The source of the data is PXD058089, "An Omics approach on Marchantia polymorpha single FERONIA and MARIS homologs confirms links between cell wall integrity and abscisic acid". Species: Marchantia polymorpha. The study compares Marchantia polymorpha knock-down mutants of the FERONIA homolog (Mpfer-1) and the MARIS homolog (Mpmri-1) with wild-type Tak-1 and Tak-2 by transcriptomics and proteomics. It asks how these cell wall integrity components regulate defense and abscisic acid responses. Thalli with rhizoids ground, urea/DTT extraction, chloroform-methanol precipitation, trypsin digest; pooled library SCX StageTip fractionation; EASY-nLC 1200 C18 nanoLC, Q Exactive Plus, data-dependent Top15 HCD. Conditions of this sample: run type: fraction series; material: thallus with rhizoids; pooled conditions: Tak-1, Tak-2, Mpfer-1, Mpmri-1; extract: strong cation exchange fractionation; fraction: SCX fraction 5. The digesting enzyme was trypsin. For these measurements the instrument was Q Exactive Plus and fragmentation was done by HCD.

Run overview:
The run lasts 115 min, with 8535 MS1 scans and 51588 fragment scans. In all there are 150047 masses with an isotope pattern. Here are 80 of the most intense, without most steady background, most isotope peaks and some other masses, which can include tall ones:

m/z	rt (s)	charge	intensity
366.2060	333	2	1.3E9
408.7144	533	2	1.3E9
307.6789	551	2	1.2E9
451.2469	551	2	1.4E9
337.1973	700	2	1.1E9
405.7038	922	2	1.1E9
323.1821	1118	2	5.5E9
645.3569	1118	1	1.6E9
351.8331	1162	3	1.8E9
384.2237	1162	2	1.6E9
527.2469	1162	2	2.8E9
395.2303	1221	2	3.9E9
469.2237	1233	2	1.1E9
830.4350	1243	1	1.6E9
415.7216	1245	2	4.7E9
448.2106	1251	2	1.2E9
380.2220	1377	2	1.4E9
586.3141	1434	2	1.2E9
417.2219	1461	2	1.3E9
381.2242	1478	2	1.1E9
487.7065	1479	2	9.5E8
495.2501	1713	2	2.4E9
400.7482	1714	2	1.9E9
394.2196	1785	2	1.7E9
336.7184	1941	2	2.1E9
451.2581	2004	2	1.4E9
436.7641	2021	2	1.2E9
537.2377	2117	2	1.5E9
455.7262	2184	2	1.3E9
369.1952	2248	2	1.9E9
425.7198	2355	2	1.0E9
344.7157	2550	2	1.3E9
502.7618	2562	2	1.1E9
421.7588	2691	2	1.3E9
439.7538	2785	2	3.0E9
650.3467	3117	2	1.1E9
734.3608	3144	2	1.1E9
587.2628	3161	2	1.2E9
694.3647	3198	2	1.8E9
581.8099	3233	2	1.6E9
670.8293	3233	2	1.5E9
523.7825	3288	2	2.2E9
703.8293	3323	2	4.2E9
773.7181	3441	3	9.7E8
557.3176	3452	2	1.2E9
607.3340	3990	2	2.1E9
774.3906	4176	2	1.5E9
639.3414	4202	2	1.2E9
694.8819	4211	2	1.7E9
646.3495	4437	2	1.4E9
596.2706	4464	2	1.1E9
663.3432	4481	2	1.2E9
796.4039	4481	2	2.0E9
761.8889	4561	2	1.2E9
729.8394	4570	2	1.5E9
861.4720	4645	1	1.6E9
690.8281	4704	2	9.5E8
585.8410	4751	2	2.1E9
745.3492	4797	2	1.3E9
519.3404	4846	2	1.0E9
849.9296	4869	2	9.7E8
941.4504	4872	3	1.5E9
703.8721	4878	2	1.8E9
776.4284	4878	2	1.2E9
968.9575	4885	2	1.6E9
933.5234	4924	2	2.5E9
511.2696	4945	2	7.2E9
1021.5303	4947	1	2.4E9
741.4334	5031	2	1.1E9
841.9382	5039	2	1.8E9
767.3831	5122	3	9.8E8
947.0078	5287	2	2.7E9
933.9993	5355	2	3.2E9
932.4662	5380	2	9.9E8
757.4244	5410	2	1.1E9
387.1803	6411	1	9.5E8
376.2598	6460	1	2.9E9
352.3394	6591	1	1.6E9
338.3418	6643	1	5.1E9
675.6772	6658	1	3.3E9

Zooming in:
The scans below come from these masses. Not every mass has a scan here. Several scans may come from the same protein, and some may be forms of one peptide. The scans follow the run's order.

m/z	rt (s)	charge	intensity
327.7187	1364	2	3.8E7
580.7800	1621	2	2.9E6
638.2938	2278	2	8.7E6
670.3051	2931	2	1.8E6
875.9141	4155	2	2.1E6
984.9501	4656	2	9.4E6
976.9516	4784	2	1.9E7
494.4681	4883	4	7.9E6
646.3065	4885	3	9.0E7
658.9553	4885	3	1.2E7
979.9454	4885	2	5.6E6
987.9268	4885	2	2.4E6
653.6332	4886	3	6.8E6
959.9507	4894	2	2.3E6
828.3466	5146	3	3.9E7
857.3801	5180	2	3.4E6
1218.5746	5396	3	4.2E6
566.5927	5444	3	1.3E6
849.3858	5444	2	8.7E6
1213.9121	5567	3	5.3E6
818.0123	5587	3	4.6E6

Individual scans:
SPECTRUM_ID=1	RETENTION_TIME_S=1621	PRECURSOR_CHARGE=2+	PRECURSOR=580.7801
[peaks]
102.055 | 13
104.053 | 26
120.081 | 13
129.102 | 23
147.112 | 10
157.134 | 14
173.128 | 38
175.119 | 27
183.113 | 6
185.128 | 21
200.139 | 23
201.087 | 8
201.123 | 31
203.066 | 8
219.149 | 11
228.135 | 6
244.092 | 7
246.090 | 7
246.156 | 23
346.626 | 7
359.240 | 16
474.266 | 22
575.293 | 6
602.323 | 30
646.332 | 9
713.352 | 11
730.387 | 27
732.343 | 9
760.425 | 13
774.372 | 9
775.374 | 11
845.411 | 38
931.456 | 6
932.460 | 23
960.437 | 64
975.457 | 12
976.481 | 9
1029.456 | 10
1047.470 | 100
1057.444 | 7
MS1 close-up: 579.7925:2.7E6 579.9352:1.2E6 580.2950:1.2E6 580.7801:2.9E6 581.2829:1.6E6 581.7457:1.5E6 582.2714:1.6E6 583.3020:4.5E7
Annotation: [(175.12, "y1"), (246.16, "y2"), (359.24, "y3"), (474.27, "y4"), (602.32, "y5"), (730.39, "y6"), (845.41, "y7"), (960.44, "y8"), (1047.47, "y9"), (201.12, "b2"), (713.35, "y6-NH3"), (1029.46, "y9-H2O"), (183.11, "b2-H2O"), (173.13, "a2"), (157.13, "int IA-CO"), (185.13, "int IA"), (203.07, "int SD"), (244.09, "int DQ")]
First choice: ISDDQQDIAR
How sure: very strong, 99%
Close rivals: none
Source protein: Ribulose bisphosphate carboxylase/oxygenase activase, chloroplastic (AXG93_3242s1460, A0A176WIP6)

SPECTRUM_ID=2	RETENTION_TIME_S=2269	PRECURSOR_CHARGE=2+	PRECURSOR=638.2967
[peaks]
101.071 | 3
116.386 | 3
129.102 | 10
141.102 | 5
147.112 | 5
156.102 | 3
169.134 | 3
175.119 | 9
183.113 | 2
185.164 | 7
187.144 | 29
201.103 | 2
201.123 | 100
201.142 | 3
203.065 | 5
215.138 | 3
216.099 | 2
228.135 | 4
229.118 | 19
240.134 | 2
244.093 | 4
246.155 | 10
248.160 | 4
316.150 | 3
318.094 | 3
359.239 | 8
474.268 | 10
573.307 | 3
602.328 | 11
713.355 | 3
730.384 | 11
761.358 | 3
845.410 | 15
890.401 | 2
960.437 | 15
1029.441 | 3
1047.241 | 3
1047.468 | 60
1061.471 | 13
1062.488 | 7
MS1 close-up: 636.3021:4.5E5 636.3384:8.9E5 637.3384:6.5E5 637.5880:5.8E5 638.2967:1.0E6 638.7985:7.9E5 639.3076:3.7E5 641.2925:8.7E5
Against scan 1, the neutral mass is about 115.03 Da heavier. Shared peaks include scan 1's y2, y3, y4, y5, y6, y7, y8 and y9. Shifted by that mass: that scan's b2 to 316.15 (b3 here).
Annotation: [(175.12, "y1"), (246.16, "y2"), (359.24, "y3"), (474.27, "y4"), (602.33, "y5"), (730.38, "y6"), (845.41, "y7"), (960.44, "y8"), (1047.47, "y9"), (229.12, "b2"), (316.15, "b3"), (713.36, "y6-NH3"), (201.12, "a2"), (203.07, "int SD"), (216.10, "int DQ-CO"), (244.09, "int DQ"), (318.09, "int SDD"), (101.07, "immonium Q")]
First choice: DISDDQQDIAR
How sure: very strong, 99%
Close rivals: none
Source protein: Ribulose bisphosphate carboxylase/oxygenase activase, chloroplastic (AXG93_3242s1460, A0A176WIP6)

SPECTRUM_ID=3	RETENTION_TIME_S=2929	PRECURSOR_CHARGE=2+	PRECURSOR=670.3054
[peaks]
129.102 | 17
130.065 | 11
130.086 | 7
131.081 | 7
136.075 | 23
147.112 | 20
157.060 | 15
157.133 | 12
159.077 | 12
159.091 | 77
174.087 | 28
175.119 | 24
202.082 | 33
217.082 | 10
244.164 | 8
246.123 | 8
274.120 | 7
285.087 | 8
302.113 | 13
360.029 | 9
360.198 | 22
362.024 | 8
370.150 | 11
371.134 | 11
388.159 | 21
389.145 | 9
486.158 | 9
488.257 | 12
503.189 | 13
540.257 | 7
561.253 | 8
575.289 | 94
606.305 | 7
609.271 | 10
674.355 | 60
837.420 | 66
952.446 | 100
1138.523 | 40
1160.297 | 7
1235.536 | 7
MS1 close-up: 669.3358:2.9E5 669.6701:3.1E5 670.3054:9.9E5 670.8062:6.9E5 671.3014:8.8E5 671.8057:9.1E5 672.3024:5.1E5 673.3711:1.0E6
Annotation: [(175.12, "y1"), (360.20, "y3"), (488.26, "y4"), (575.29, "y5"), (674.36, "y6"), (837.42, "y7"), (952.45, "y8"), (1138.52, "y9"), (202.08, "b2"), (388.16, "b3"), (503.19, "b4"), (561.25, "y9-NH3²⁺"), (370.15, "b3-H2O"), (371.13, "b3-NH3"), (486.16, "b4-NH3"), (174.09, "a2"), (246.12, "int SW-CO"), (274.12, "int SW"), (302.11, "int WD"), (389.15, "int SWD"), (136.08, "immonium Y"), (159.09, "immonium W")]
First choice: NSWDYVSQGQR
How sure: very strong, 99%
Close rivals: none
Source protein: Ribulose bisphosphate carboxylase/oxygenase activase, chloroplastic (AXG93_3242s1460, A0A176WIP6)

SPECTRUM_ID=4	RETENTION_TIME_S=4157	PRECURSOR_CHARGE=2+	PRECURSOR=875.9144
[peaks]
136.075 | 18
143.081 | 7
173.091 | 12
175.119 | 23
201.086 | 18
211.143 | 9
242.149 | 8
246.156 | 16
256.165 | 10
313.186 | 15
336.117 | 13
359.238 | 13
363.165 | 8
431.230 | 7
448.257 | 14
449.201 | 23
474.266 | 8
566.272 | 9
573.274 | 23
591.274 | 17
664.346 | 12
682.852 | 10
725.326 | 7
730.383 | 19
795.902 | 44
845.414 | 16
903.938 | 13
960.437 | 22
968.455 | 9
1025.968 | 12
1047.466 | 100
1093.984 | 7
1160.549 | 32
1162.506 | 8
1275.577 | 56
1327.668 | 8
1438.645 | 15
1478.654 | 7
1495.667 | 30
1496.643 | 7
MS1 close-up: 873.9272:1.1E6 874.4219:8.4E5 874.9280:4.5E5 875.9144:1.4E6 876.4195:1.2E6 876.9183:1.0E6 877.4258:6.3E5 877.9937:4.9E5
Against scan 2, this peptide measures about 475.24 Da heavier. The peaks in common include scan 2's y1, y2, y3, y4, y6, y7, y8 and y9.
Annotation: [(175.12, "y1"), (246.16, "y2"), (359.24, "y3"), (474.27, "y4"), (730.38, "y6"), (845.41, "y7"), (960.44, "y8"), (1047.47, "y9"), (1160.55, "y10"), (1275.58, "y11"), (1438.65, "y12"), (1495.67, "y13"), (143.08, "b2"), (256.17, "b3"), (313.19, "b4"), (591.27, "b6"), (242.15, "int ALG"), (336.12, "int GYD"), (449.20, "int LGYD"), (136.08, "immonium Y")]
First choice: AALGYDISDDQQDIAR
How sure: very strong, 99%
Close rivals: none
Source protein: Ribulose bisphosphate carboxylase/oxygenase activase, chloroplastic (AXG93_3242s1460, A0A176WIP6)

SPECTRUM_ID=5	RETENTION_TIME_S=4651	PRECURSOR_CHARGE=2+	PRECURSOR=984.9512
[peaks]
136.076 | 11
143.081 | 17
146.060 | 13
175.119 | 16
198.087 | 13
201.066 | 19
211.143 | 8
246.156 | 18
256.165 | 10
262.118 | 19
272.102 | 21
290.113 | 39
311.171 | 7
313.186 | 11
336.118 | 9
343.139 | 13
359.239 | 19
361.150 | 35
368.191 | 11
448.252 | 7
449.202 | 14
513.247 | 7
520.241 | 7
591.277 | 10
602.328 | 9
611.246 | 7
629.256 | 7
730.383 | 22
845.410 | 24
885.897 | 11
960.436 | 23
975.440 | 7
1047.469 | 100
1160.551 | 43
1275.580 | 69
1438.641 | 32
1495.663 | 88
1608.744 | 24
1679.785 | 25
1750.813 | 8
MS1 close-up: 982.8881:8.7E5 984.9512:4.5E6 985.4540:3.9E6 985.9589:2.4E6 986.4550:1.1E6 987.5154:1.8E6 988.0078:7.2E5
Compared with scan 4, this peptide measures about 218.07 Da heavier. Recurring here: scan 4's y3, y6, y7, y8, y9, y10, y11 and y12. Shifted by that mass: that scan's b2 to 361.15 (b3 here).
Annotation: [(175.12, "y1"), (246.16, "y2"), (359.24, "y3"), (602.33, "y5"), (730.38, "y6"), (845.41, "y7"), (960.44, "y8"), (1047.47, "y9"), (1160.55, "y10"), (1275.58, "y11"), (1438.64, "y12"), (1608.74, "y14"), (1679.79, "y15"), (1750.81, "y16"), (290.11, "b2"), (361.15, "b3"), (272.10, "b2-H2O"), (343.14, "b3-H2O"), (513.25, "b5-H2O"), (262.12, "a2"), (143.08, "int AA"), (256.17, "int AAL"), (313.19, "int AALG"), (336.12, "int GYD"), (449.20, "int LGYD"), (136.08, "immonium Y")]
First choice: W(diox)AALGYDISDDQQDIAR
How sure: strong, 90%
Close rivals: none
Source protein: Ribulose bisphosphate carboxylase/oxygenase activase, chloroplastic (AXG93_3242s1460, A0A176WIP6)

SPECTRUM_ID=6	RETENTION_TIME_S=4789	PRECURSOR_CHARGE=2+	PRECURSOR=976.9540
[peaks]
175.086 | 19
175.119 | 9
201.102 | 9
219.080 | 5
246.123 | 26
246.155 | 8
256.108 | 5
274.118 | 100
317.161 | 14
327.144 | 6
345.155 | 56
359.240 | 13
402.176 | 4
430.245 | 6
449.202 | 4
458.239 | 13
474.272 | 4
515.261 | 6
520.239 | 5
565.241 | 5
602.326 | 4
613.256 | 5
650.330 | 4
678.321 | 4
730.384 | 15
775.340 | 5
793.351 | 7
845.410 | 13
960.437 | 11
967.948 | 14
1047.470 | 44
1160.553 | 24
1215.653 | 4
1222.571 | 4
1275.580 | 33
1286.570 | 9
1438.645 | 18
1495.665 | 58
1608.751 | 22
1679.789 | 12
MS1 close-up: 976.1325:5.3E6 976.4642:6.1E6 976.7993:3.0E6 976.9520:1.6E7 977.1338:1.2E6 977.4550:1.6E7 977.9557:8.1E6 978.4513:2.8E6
Against scan 5, this peptide measures about 15.99 Da lighter. Shared peaks include scan 5's y7, y8, y9, y10, y11, y12, y14 and y15. Shifted by that mass: scan 5's b2 to 274.12, b3 to 345.16.
Annotation: [(175.12, "y1"), (246.16, "y2"), (359.24, "y3"), (602.33, "y5"), (730.38, "y6"), (845.41, "y7"), (960.44, "y8"), (1047.47, "y9"), (1160.55, "y10"), (1275.58, "y11"), (1438.65, "y12"), (1495.67, "y13"), (1608.75, "y14"), (1679.79, "y15"), (274.12, "b2"), (345.16, "b3"), (458.24, "b4"), (515.26, "b5"), (678.32, "b6"), (793.35, "b7"), (256.11, "b2-H2O"), (327.14, "b3-H2O"), (775.34, "b7-H2O"), (175.09, "a1"), (246.12, "a2"), (317.16, "a3"), (430.25, "a4"), (650.33, "a6"), (967.95, "precursor-H2O²⁺"), (449.20, "int LGYD")]
First choice: W(ox)AALGYDISDDQQDIAR
How sure: moderate, 75%
Close rivals: none
Source protein: Ribulose bisphosphate carboxylase/oxygenase activase, chloroplastic (AXG93_3242s1460, A0A176WIP6), if the peptide is right

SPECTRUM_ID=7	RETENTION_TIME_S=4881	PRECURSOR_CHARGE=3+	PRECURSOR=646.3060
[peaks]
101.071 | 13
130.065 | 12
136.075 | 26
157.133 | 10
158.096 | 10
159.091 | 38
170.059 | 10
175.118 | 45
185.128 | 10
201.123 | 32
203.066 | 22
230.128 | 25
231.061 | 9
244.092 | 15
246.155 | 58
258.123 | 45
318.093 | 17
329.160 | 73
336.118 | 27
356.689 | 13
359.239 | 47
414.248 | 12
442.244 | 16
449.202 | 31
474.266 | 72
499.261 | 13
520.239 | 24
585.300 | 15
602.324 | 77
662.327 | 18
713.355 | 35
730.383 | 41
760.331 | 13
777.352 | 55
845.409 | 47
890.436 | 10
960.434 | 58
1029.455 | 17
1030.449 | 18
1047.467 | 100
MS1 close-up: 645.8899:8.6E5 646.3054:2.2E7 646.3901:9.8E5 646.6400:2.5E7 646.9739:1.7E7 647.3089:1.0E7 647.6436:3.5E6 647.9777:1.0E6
Compared with scan 5, the neutral mass is about 31.99 Da lighter. The peaks in common include that scan's y1, y2, y3, y5, y6, y7, y8 and y9. Shifted by that mass: that scan's b2 to 258.12, b3 to 329.16.
Annotation: [(175.12, "y1"), (246.16, "y2"), (359.24, "y3"), (474.27, "y4"), (602.32, "y5"), (730.38, "y6"), (845.41, "y7"), (960.43, "y8"), (1047.47, "y9"), (258.12, "b2"), (329.16, "b3"), (442.24, "b4"), (499.26, "b5"), (662.33, "b6"), (777.35, "b7"), (890.44, "b8"), (585.30, "y5-NH3"), (713.36, "y6-NH3"), (356.69, "y6-H2O²⁺"), (1029.46, "y9-H2O"), (1030.45, "y9-NH3"), (230.13, "a2"), (414.25, "a4"), (157.13, "int AL-CO"), (185.13, "int AL"), (201.12, "int IS"), (203.07, "int SD"), (231.06, "int DD"), (244.09, "int DQ"), (318.09, "int SDD"), (336.12, "int GYD"), (449.20, "int LGYD"), (101.07, "immonium Q"), (136.08, "immonium Y"), (159.09, "immonium W")]
First choice: WAALGYDISDDQQDIAR
How sure: very strong, 99%
Close rivals: none
Source protein: Ribulose bisphosphate carboxylase/oxygenase activase, chloroplastic (AXG93_3242s1460, A0A176WIP6)

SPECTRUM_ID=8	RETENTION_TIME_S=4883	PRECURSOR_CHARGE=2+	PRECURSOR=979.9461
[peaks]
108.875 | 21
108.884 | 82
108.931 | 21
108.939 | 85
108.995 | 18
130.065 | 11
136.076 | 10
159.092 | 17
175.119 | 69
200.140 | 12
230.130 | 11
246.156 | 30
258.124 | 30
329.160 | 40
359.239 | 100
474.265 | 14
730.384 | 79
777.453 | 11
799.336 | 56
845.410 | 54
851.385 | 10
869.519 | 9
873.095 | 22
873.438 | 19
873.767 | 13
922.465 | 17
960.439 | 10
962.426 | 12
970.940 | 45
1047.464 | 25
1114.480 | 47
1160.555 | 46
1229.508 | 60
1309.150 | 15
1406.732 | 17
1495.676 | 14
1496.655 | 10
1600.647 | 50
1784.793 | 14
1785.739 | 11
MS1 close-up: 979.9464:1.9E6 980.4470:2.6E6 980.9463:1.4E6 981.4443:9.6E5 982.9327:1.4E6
Compared with scan 7, this peptide measures about 21.98 Da heavier. Recurring here: that scan's y1, y2, y3, y4, y6, y7, y8 and y9. Shifted by that mass: that scan's b7 to 799.34.
Annotation: [(175.12, "y1"), (246.16, "y2"), (359.24, "y3"), (474.27, "y4"), (730.38, "y6"), (845.41, "y7"), (960.44, "y8"), (1047.46, "y9"), (1160.56, "y10"), (851.39, "y15²⁺"), (258.12, "b2"), (329.16, "b3"), (799.34, "b7"), (1114.48, "b10"), (1229.51, "b11"), (1600.65, "b14"), (230.13, "a2"), (970.94, "precursor-H2O²⁺"), (136.08, "immonium Y"), (159.09, "immonium W")]
First choice: WAALGYDISDDQQDIAR and a sodium ion in place of a proton (+21.982 Da), position not fixed by the fragments
How sure: strong, 90%
Close rivals: none
Source protein: Ribulose bisphosphate carboxylase/oxygenase activase, chloroplastic (AXG93_3242s1460, A0A176WIP6)

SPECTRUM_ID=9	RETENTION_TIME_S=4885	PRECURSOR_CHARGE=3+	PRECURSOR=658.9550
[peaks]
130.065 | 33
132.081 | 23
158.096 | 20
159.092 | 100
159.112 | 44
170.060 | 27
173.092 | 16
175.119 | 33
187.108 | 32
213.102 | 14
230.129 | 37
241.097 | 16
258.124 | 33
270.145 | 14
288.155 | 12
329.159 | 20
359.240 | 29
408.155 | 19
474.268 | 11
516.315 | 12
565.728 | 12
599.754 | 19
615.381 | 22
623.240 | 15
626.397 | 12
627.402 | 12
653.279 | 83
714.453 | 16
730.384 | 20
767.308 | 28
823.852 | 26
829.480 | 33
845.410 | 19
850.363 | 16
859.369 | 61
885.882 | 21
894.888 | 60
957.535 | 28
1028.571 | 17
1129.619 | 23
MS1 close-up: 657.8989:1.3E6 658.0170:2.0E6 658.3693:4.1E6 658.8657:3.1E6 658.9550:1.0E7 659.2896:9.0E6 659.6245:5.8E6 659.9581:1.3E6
Against scan 7, the neutral mass is about 37.95 Da heavier. Shared peaks include scan 7's b2, b3, y1, y3, y4, y6 and y7.
Annotation: [(175.12, "y1"), (359.24, "y3"), (474.27, "y4"), (730.38, "y6"), (845.41, "y7"), (599.75, "y10²⁺"), (767.31, "y13²⁺"), (823.85, "y14²⁺"), (859.37, "y15²⁺"), (894.89, "y16²⁺"), (258.12, "b2"), (329.16, "b3"), (850.36, "y15-H2O²⁺"), (885.88, "y16-H2O²⁺"), (230.13, "a2"), (653.28, "precursor-NH3³⁺"), (159.09, "immonium W")]
First choice: WAALGYDISDDQQDIAR with a calcium ion in place of two protons (+37.947 Da) (unlocalised)
How sure: strong, 90%
Close rivals: none
Source protein: Ribulose bisphosphate carboxylase/oxygenase activase, chloroplastic (AXG93_3242s1460, A0A176WIP6)

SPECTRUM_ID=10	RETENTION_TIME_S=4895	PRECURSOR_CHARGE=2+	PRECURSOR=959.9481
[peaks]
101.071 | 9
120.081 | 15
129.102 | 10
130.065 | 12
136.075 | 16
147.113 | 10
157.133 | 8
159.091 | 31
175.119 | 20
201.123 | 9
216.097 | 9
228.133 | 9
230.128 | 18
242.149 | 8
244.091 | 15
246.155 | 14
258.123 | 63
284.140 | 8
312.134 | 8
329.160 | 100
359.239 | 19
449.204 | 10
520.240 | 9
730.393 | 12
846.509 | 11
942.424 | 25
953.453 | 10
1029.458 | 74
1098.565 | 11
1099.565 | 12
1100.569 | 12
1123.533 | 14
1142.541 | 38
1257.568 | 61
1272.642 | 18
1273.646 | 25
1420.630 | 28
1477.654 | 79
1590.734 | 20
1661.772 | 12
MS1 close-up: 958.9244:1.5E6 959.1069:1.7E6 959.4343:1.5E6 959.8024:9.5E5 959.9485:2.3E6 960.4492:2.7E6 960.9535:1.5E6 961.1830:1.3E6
Annotation: [(175.12, "y1"), (246.16, "y2"), (359.24, "y3"), (942.42, "y8"), (1029.46, "y9"), (1142.54, "y10"), (1257.57, "y11"), (1420.63, "y12"), (1477.65, "y13"), (1590.73, "y14"), (1661.77, "y15"), (258.12, "b2"), (329.16, "b3"), (230.13, "a2"), (201.12, "int IS"), (216.10, "int DQ-CO"), (242.15, "int ALG"), (244.09, "int DQ"), (449.20, "int LGYD"), (101.07, "immonium Q"), (136.08, "immonium Y"), (159.09, "immonium W")]
First choice: WAALGYDISD(-h2o)DQQDIAR
How sure: weak, 40%
Close rivals: WAALGYDISDD(-h2o)QQDIAR - weak, 40%
Source protein: Ribulose bisphosphate carboxylase/oxygenase activase, chloroplastic (AXG93_3242s1460, A0A176WIP6)

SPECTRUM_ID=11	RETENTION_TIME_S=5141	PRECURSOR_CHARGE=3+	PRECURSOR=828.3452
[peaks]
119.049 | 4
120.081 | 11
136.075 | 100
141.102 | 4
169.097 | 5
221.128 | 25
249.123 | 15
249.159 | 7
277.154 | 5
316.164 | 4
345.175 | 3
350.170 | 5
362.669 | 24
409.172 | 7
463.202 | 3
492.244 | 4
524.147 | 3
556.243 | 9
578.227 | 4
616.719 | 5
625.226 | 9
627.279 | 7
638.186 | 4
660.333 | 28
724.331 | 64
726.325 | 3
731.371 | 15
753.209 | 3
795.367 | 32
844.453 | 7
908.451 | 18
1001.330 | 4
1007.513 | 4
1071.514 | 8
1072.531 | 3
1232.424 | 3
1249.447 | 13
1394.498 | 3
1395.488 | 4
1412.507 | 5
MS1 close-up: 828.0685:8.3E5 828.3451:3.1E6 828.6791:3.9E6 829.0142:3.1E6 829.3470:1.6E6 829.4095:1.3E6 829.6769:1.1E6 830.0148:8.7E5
Annotation: [(409.17, "y3"), (556.24, "y4"), (627.28, "y5"), (724.33, "y6"), (362.67, "y6²⁺"), (795.37, "y7"), (908.45, "y8"), (1071.51, "y9"), (249.12, "b2"), (350.17, "b3"), (1249.45, "b10"), (1412.51, "b11"), (345.18, "y3-CH4SO"), (492.24, "y4-CH4SO"), (660.33, "y6-CH4SO"), (731.37, "y7-CH4SO"), (844.45, "y8-CH4SO"), (1007.51, "y9-CH4SO"), (1232.42, "b10-NH3"), (1394.50, "b11-H2O"), (1395.49, "b11-NH3"), (221.13, "a2"), (141.10, "int AP-CO"), (169.10, "int AP"), (249.16, "int YI-CO"), (277.15, "int YI"), (316.16, "int PAF"), (463.20, "int PAFM(ox)"), (524.15, "int DNM(diox)M"), (578.23, "int PAFM(ox)D"), (120.08, "immonium F"), (136.08, "immonium Y")]
First choice: TFTFDNM(diox)MNDYYIAPAFM(ox)DK
How sure: weak, 45%
Close rivals: TFTFDNMM(diox)NDYYIAPAFM(ox)DK - weak, 45%
Source protein: Ribulose bisphosphate carboxylase/oxygenase activase, chloroplastic (AXG93_3242s1460, A0A176WIP6)

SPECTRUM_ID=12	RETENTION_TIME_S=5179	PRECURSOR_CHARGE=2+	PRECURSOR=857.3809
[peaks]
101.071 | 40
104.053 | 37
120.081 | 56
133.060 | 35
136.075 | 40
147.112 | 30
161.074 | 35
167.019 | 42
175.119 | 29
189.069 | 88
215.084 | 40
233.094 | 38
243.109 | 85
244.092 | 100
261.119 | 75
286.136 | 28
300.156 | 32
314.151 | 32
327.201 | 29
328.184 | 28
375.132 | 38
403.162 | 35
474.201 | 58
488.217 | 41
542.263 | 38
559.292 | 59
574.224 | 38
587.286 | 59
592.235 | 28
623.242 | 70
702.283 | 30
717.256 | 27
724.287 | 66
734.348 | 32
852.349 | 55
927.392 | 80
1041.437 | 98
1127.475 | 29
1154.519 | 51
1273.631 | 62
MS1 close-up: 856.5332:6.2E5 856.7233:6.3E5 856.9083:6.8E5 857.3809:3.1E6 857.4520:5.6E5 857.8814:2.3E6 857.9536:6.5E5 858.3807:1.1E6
Annotation: [(133.06, "y1"), (261.12, "y2"), (623.24, "y6"), (724.29, "y7"), (852.35, "y9"), (1127.48, "y11"), (189.07, "b2"), (403.16, "b4"), (474.20, "b5"), (587.29, "b6"), (734.35, "b7"), (243.11, "y2-H2O"), (244.09, "y2-NH3"), (161.07, "a2"), (559.29, "a6"), (300.16, "int DAL"), (101.07, "immonium Q"), (104.05, "immonium M"), (120.08, "immonium F")]
First choice: GMVDALFQGATGM(ox)GTQN
How sure: very strong, 99%
Close rivals: none
Source protein: Ribulose bisphosphate carboxylase/oxygenase activase, chloroplastic (AXG93_3242s1460, A0A176WIP6)

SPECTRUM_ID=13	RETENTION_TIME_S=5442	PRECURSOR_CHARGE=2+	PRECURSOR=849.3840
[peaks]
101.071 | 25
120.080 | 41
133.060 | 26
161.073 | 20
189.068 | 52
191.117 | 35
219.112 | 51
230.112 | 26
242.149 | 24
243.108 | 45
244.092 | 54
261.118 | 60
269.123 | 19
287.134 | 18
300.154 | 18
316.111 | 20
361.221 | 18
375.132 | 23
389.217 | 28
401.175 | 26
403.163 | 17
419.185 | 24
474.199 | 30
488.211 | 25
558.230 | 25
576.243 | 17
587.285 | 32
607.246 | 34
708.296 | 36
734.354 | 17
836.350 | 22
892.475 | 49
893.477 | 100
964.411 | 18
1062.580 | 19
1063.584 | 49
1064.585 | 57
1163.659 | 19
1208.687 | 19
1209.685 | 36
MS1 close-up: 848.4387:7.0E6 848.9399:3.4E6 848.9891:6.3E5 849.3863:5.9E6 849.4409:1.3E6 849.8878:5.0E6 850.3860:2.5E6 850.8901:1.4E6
Compared with scan 12, this peptide measures about 15.99 Da lighter. Recurring here: that scan's b2, b4, b5, b6, b7, y1 and y2. Moved by the same mass: that scan's y6 to 607.25, y7 to 708.30, y9 to 836.35.
Annotation: [(133.06, "y1"), (261.12, "y2"), (419.19, "y4"), (607.25, "y6"), (708.30, "y7"), (836.35, "y9"), (964.41, "y10"), (189.07, "b2"), (403.16, "b4"), (474.20, "b5"), (587.29, "b6"), (734.35, "b7"), (243.11, "y2-H2O"), (244.09, "y2-NH3"), (401.18, "y4-H2O"), (161.07, "a2"), (230.11, "int GAT"), (269.12, "int GTQ-H2O"), (287.13, "int GTQ"), (300.15, "int DAL"), (389.22, "int LFQ"), (101.07, "immonium Q"), (120.08, "immonium F")]
First choice: GMVDALFQGATGMGTQN
How sure: very strong, 99%
Close rivals: none
Source protein: Ribulose bisphosphate carboxylase/oxygenase activase, chloroplastic (AXG93_3242s1460, A0A176WIP6)

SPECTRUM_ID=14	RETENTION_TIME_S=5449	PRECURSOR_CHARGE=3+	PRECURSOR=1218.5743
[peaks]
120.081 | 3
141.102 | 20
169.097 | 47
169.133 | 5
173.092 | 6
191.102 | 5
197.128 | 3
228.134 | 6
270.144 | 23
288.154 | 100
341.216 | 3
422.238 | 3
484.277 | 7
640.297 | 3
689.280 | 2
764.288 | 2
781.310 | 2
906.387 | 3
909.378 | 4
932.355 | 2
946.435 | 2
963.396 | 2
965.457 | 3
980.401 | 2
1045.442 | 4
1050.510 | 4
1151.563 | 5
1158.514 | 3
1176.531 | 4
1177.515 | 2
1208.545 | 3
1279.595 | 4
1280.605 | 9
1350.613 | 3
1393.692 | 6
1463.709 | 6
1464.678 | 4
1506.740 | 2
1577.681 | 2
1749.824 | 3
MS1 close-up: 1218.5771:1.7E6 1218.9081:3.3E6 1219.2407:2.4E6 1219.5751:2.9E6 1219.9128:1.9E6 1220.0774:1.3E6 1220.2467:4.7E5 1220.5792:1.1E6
Annotation: [(191.10, "y2"), (288.15, "y3"), (484.28, "y5"), (946.44, "y9"), (228.13, "b2"), (341.22, "b3"), (965.46, "b8"), (1208.55, "b10"), (1279.60, "b11"), (640.30, "b11²⁺"), (1350.61, "b12"), (1463.71, "b13"), (173.09, "y2-H2O"), (270.14, "y3-H2O"), (141.10, "int AP-CO"), (169.10, "int AP"), (169.13, "int PV-CO"), (197.13, "int PV"), (120.08, "immonium F")]
First choice: VQLADKYM(ox)NEAALGDANADAIAQGNFFEDAPVPAT
How sure: strong, 90%
Close rivals: none
Source protein: a variant or close relative of Ribulose bisphosphate carboxylase/oxygenase activase, chloroplastic (AXG93_3242s1460, A0A176WIP6)

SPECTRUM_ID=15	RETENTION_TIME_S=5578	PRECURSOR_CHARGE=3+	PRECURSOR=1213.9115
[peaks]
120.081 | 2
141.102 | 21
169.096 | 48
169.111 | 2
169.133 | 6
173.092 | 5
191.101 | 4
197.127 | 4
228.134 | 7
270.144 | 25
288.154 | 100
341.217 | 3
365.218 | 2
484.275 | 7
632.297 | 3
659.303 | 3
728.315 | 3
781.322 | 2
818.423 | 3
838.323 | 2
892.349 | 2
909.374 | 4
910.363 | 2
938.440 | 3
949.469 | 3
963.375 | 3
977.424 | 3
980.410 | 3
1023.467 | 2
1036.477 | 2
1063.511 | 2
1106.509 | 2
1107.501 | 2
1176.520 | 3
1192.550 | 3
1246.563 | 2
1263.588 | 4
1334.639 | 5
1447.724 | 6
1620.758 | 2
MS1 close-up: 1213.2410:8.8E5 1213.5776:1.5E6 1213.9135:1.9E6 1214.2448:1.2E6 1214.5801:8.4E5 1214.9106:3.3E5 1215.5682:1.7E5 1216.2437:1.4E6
Annotation: [(191.10, "y2"), (288.15, "y3"), (484.28, "y5"), (228.13, "b2"), (341.22, "b3"), (818.42, "b7"), (949.47, "b8"), (1063.51, "b9"), (1192.55, "b10"), (1263.59, "b11"), (632.30, "b11²⁺"), (1334.64, "b12"), (1447.72, "b13"), (938.44, "b18²⁺"), (173.09, "y2-H2O"), (270.14, "y3-H2O"), (1246.56, "b11-NH3"), (659.30, "b12-NH3²⁺"), (141.10, "int AP-CO"), (169.10, "int AP"), (169.13, "int PV-CO"), (197.13, "int PV"), (120.08, "immonium F")]
First choice: VQLADKYMNEAALGDANADAIAQGNFFEDAPVPAT with an M+2 precursor
How sure: strong, 85%
Close rivals: none
Source protein: a variant or close relative of Ribulose bisphosphate carboxylase/oxygenase activase, chloroplastic (AXG93_3242s1460, A0A176WIP6)

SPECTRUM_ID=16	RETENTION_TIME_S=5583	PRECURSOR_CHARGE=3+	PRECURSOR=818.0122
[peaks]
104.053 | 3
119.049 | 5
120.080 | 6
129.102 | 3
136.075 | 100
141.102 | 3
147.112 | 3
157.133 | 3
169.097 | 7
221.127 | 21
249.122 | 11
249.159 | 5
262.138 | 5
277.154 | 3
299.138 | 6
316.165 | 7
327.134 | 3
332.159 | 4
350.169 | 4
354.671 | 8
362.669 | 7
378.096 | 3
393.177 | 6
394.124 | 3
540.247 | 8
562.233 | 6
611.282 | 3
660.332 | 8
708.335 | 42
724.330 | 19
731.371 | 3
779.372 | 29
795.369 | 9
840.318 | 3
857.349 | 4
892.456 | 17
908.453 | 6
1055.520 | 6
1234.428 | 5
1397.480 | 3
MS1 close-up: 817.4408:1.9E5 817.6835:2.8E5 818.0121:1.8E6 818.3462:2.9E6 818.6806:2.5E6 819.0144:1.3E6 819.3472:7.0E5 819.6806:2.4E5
Annotation: [(147.11, "y1"), (262.14, "y2"), (393.18, "y3"), (540.25, "y4"), (611.28, "y5"), (708.34, "y6"), (354.67, "y6²⁺"), (779.37, "y7"), (892.46, "y8"), (1055.52, "y9"), (249.12, "b2"), (350.17, "b3"), (857.35, "b7"), (1234.43, "b10"), (129.10, "y1-H2O"), (332.16, "b3-H2O"), (840.32, "b7-NH3"), (221.13, "a2"), (141.10, "int AP-CO"), (169.10, "int AP"), (249.16, "int YI-CO"), (277.15, "int YI"), (299.14, "int YY-CO"), (316.17, "int PAF"), (327.13, "int YY"), (378.10, "int M(ox)N(deam)D"), (394.12, "int N(deam)DY"), (562.23, "int PAFMD"), (104.05, "immonium M"), (120.08, "immonium F"), (136.08, "immonium Y")]
First choice: TFTFDNMM(ox)N(deam)DYYIAPAFMDK
How sure: moderate, 80%
Close rivals: TFTFDN(deam)MM(ox)NDYYIAPAFMDK - very weak, 15%
Source protein: Ribulose bisphosphate carboxylase/oxygenase activase, chloroplastic (AXG93_3242s1460, A0A176WIP6)

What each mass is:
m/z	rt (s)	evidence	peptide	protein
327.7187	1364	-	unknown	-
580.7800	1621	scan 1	ISDDQQDIAR	Ribulose bisphosphate carboxylase/oxygenase activase, chloroplastic (A0A176WIP6)
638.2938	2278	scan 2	DISDDQQDIAR	Ribulose bisphosphate carboxylase/oxygenase activase, chloroplastic (A0A176WIP6)
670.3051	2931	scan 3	NSWDYVSQGQR	Ribulose bisphosphate carboxylase/oxygenase activase, chloroplastic (A0A176WIP6)
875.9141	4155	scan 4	AALGYDISDDQQDIAR	Ribulose bisphosphate carboxylase/oxygenase activase, chloroplastic (A0A176WIP6)
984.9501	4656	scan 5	W(diox)AALGYDISDDQQDIAR	Ribulose bisphosphate carboxylase/oxygenase activase, chloroplastic (A0A176WIP6)
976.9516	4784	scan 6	W(ox)AALGYDISDDQQDIAR (uncertain)	Ribulose bisphosphate carboxylase/oxygenase activase, chloroplastic (A0A176WIP6), if the peptide is right
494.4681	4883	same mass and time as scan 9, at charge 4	WAALGYDISDDQQDIAR + a calcium ion in place of two protons (+37.947 Da) (site open)	Ribulose bisphosphate carboxylase/oxygenase activase, chloroplastic (A0A176WIP6)
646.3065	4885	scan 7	WAALGYDISDDQQDIAR	Ribulose bisphosphate carboxylase/oxygenase activase, chloroplastic (A0A176WIP6)
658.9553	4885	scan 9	WAALGYDISDDQQDIAR plus a calcium ion in place of two protons (+37.947 Da), site not determined	Ribulose bisphosphate carboxylase/oxygenase activase, chloroplastic (A0A176WIP6)
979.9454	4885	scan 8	WAALGYDISDDQQDIAR with a sodium ion in place of a proton (+21.982 Da); the site is not settled	Ribulose bisphosphate carboxylase/oxygenase activase, chloroplastic (A0A176WIP6)
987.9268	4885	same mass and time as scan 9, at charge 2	WAALGYDISDDQQDIAR with a calcium ion in place of two protons (+37.947 Da); the site is not settled	Ribulose bisphosphate carboxylase/oxygenase activase, chloroplastic (A0A176WIP6)
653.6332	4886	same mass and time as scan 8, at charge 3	WAALGYDISDDQQDIAR and a sodium ion in place of a proton (+21.982 Da), position not fixed by the fragments	Ribulose bisphosphate carboxylase/oxygenase activase, chloroplastic (A0A176WIP6)
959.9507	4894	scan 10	WAALGYDISD(-h2o)DQQDIAR (site uncertain)	Ribulose bisphosphate carboxylase/oxygenase activase, chloroplastic (A0A176WIP6)
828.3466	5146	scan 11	TFTFDNM(diox)MNDYYIAPAFM(ox)DK (site uncertain)	Ribulose bisphosphate carboxylase/oxygenase activase, chloroplastic (A0A176WIP6)
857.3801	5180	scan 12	GMVDALFQGATGM(ox)GTQN	Ribulose bisphosphate carboxylase/oxygenase activase, chloroplastic (A0A176WIP6)
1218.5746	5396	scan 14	VQLADKYM(ox)NEAALGDANADAIAQGNFFEDAPVPAT	a variant or close relative of Ribulose bisphosphate carboxylase/oxygenase activase, chloroplastic (A0A176WIP6)
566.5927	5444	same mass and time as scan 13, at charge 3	GMVDALFQGATGMGTQN	Ribulose bisphosphate carboxylase/oxygenase activase, chloroplastic (A0A176WIP6)
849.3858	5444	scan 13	GMVDALFQGATGMGTQN	Ribulose bisphosphate carboxylase/oxygenase activase, chloroplastic (A0A176WIP6)
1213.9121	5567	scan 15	VQLADKYMNEAALGDANADAIAQGNFFEDAPVPAT with an M+2 precursor	a variant or close relative of Ribulose bisphosphate carboxylase/oxygenase activase, chloroplastic (A0A176WIP6)
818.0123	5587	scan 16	TFTFDNMM(ox)N(deam)DYYIAPAFMDK (site uncertain)	Ribulose bisphosphate carboxylase/oxygenase activase, chloroplastic (A0A176WIP6)

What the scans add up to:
- Scans 1, 2, 3, 4, 5, 7, 8, 9, 10, 11, 12, 13, 14, 15 and 16: 8 peptides of Ribulose bisphosphate carboxylase/oxygenase activase, chloroplastic (AXG93_3242s1460, A0A176WIP6) or of its close relatives. Scan 6 may belong here too.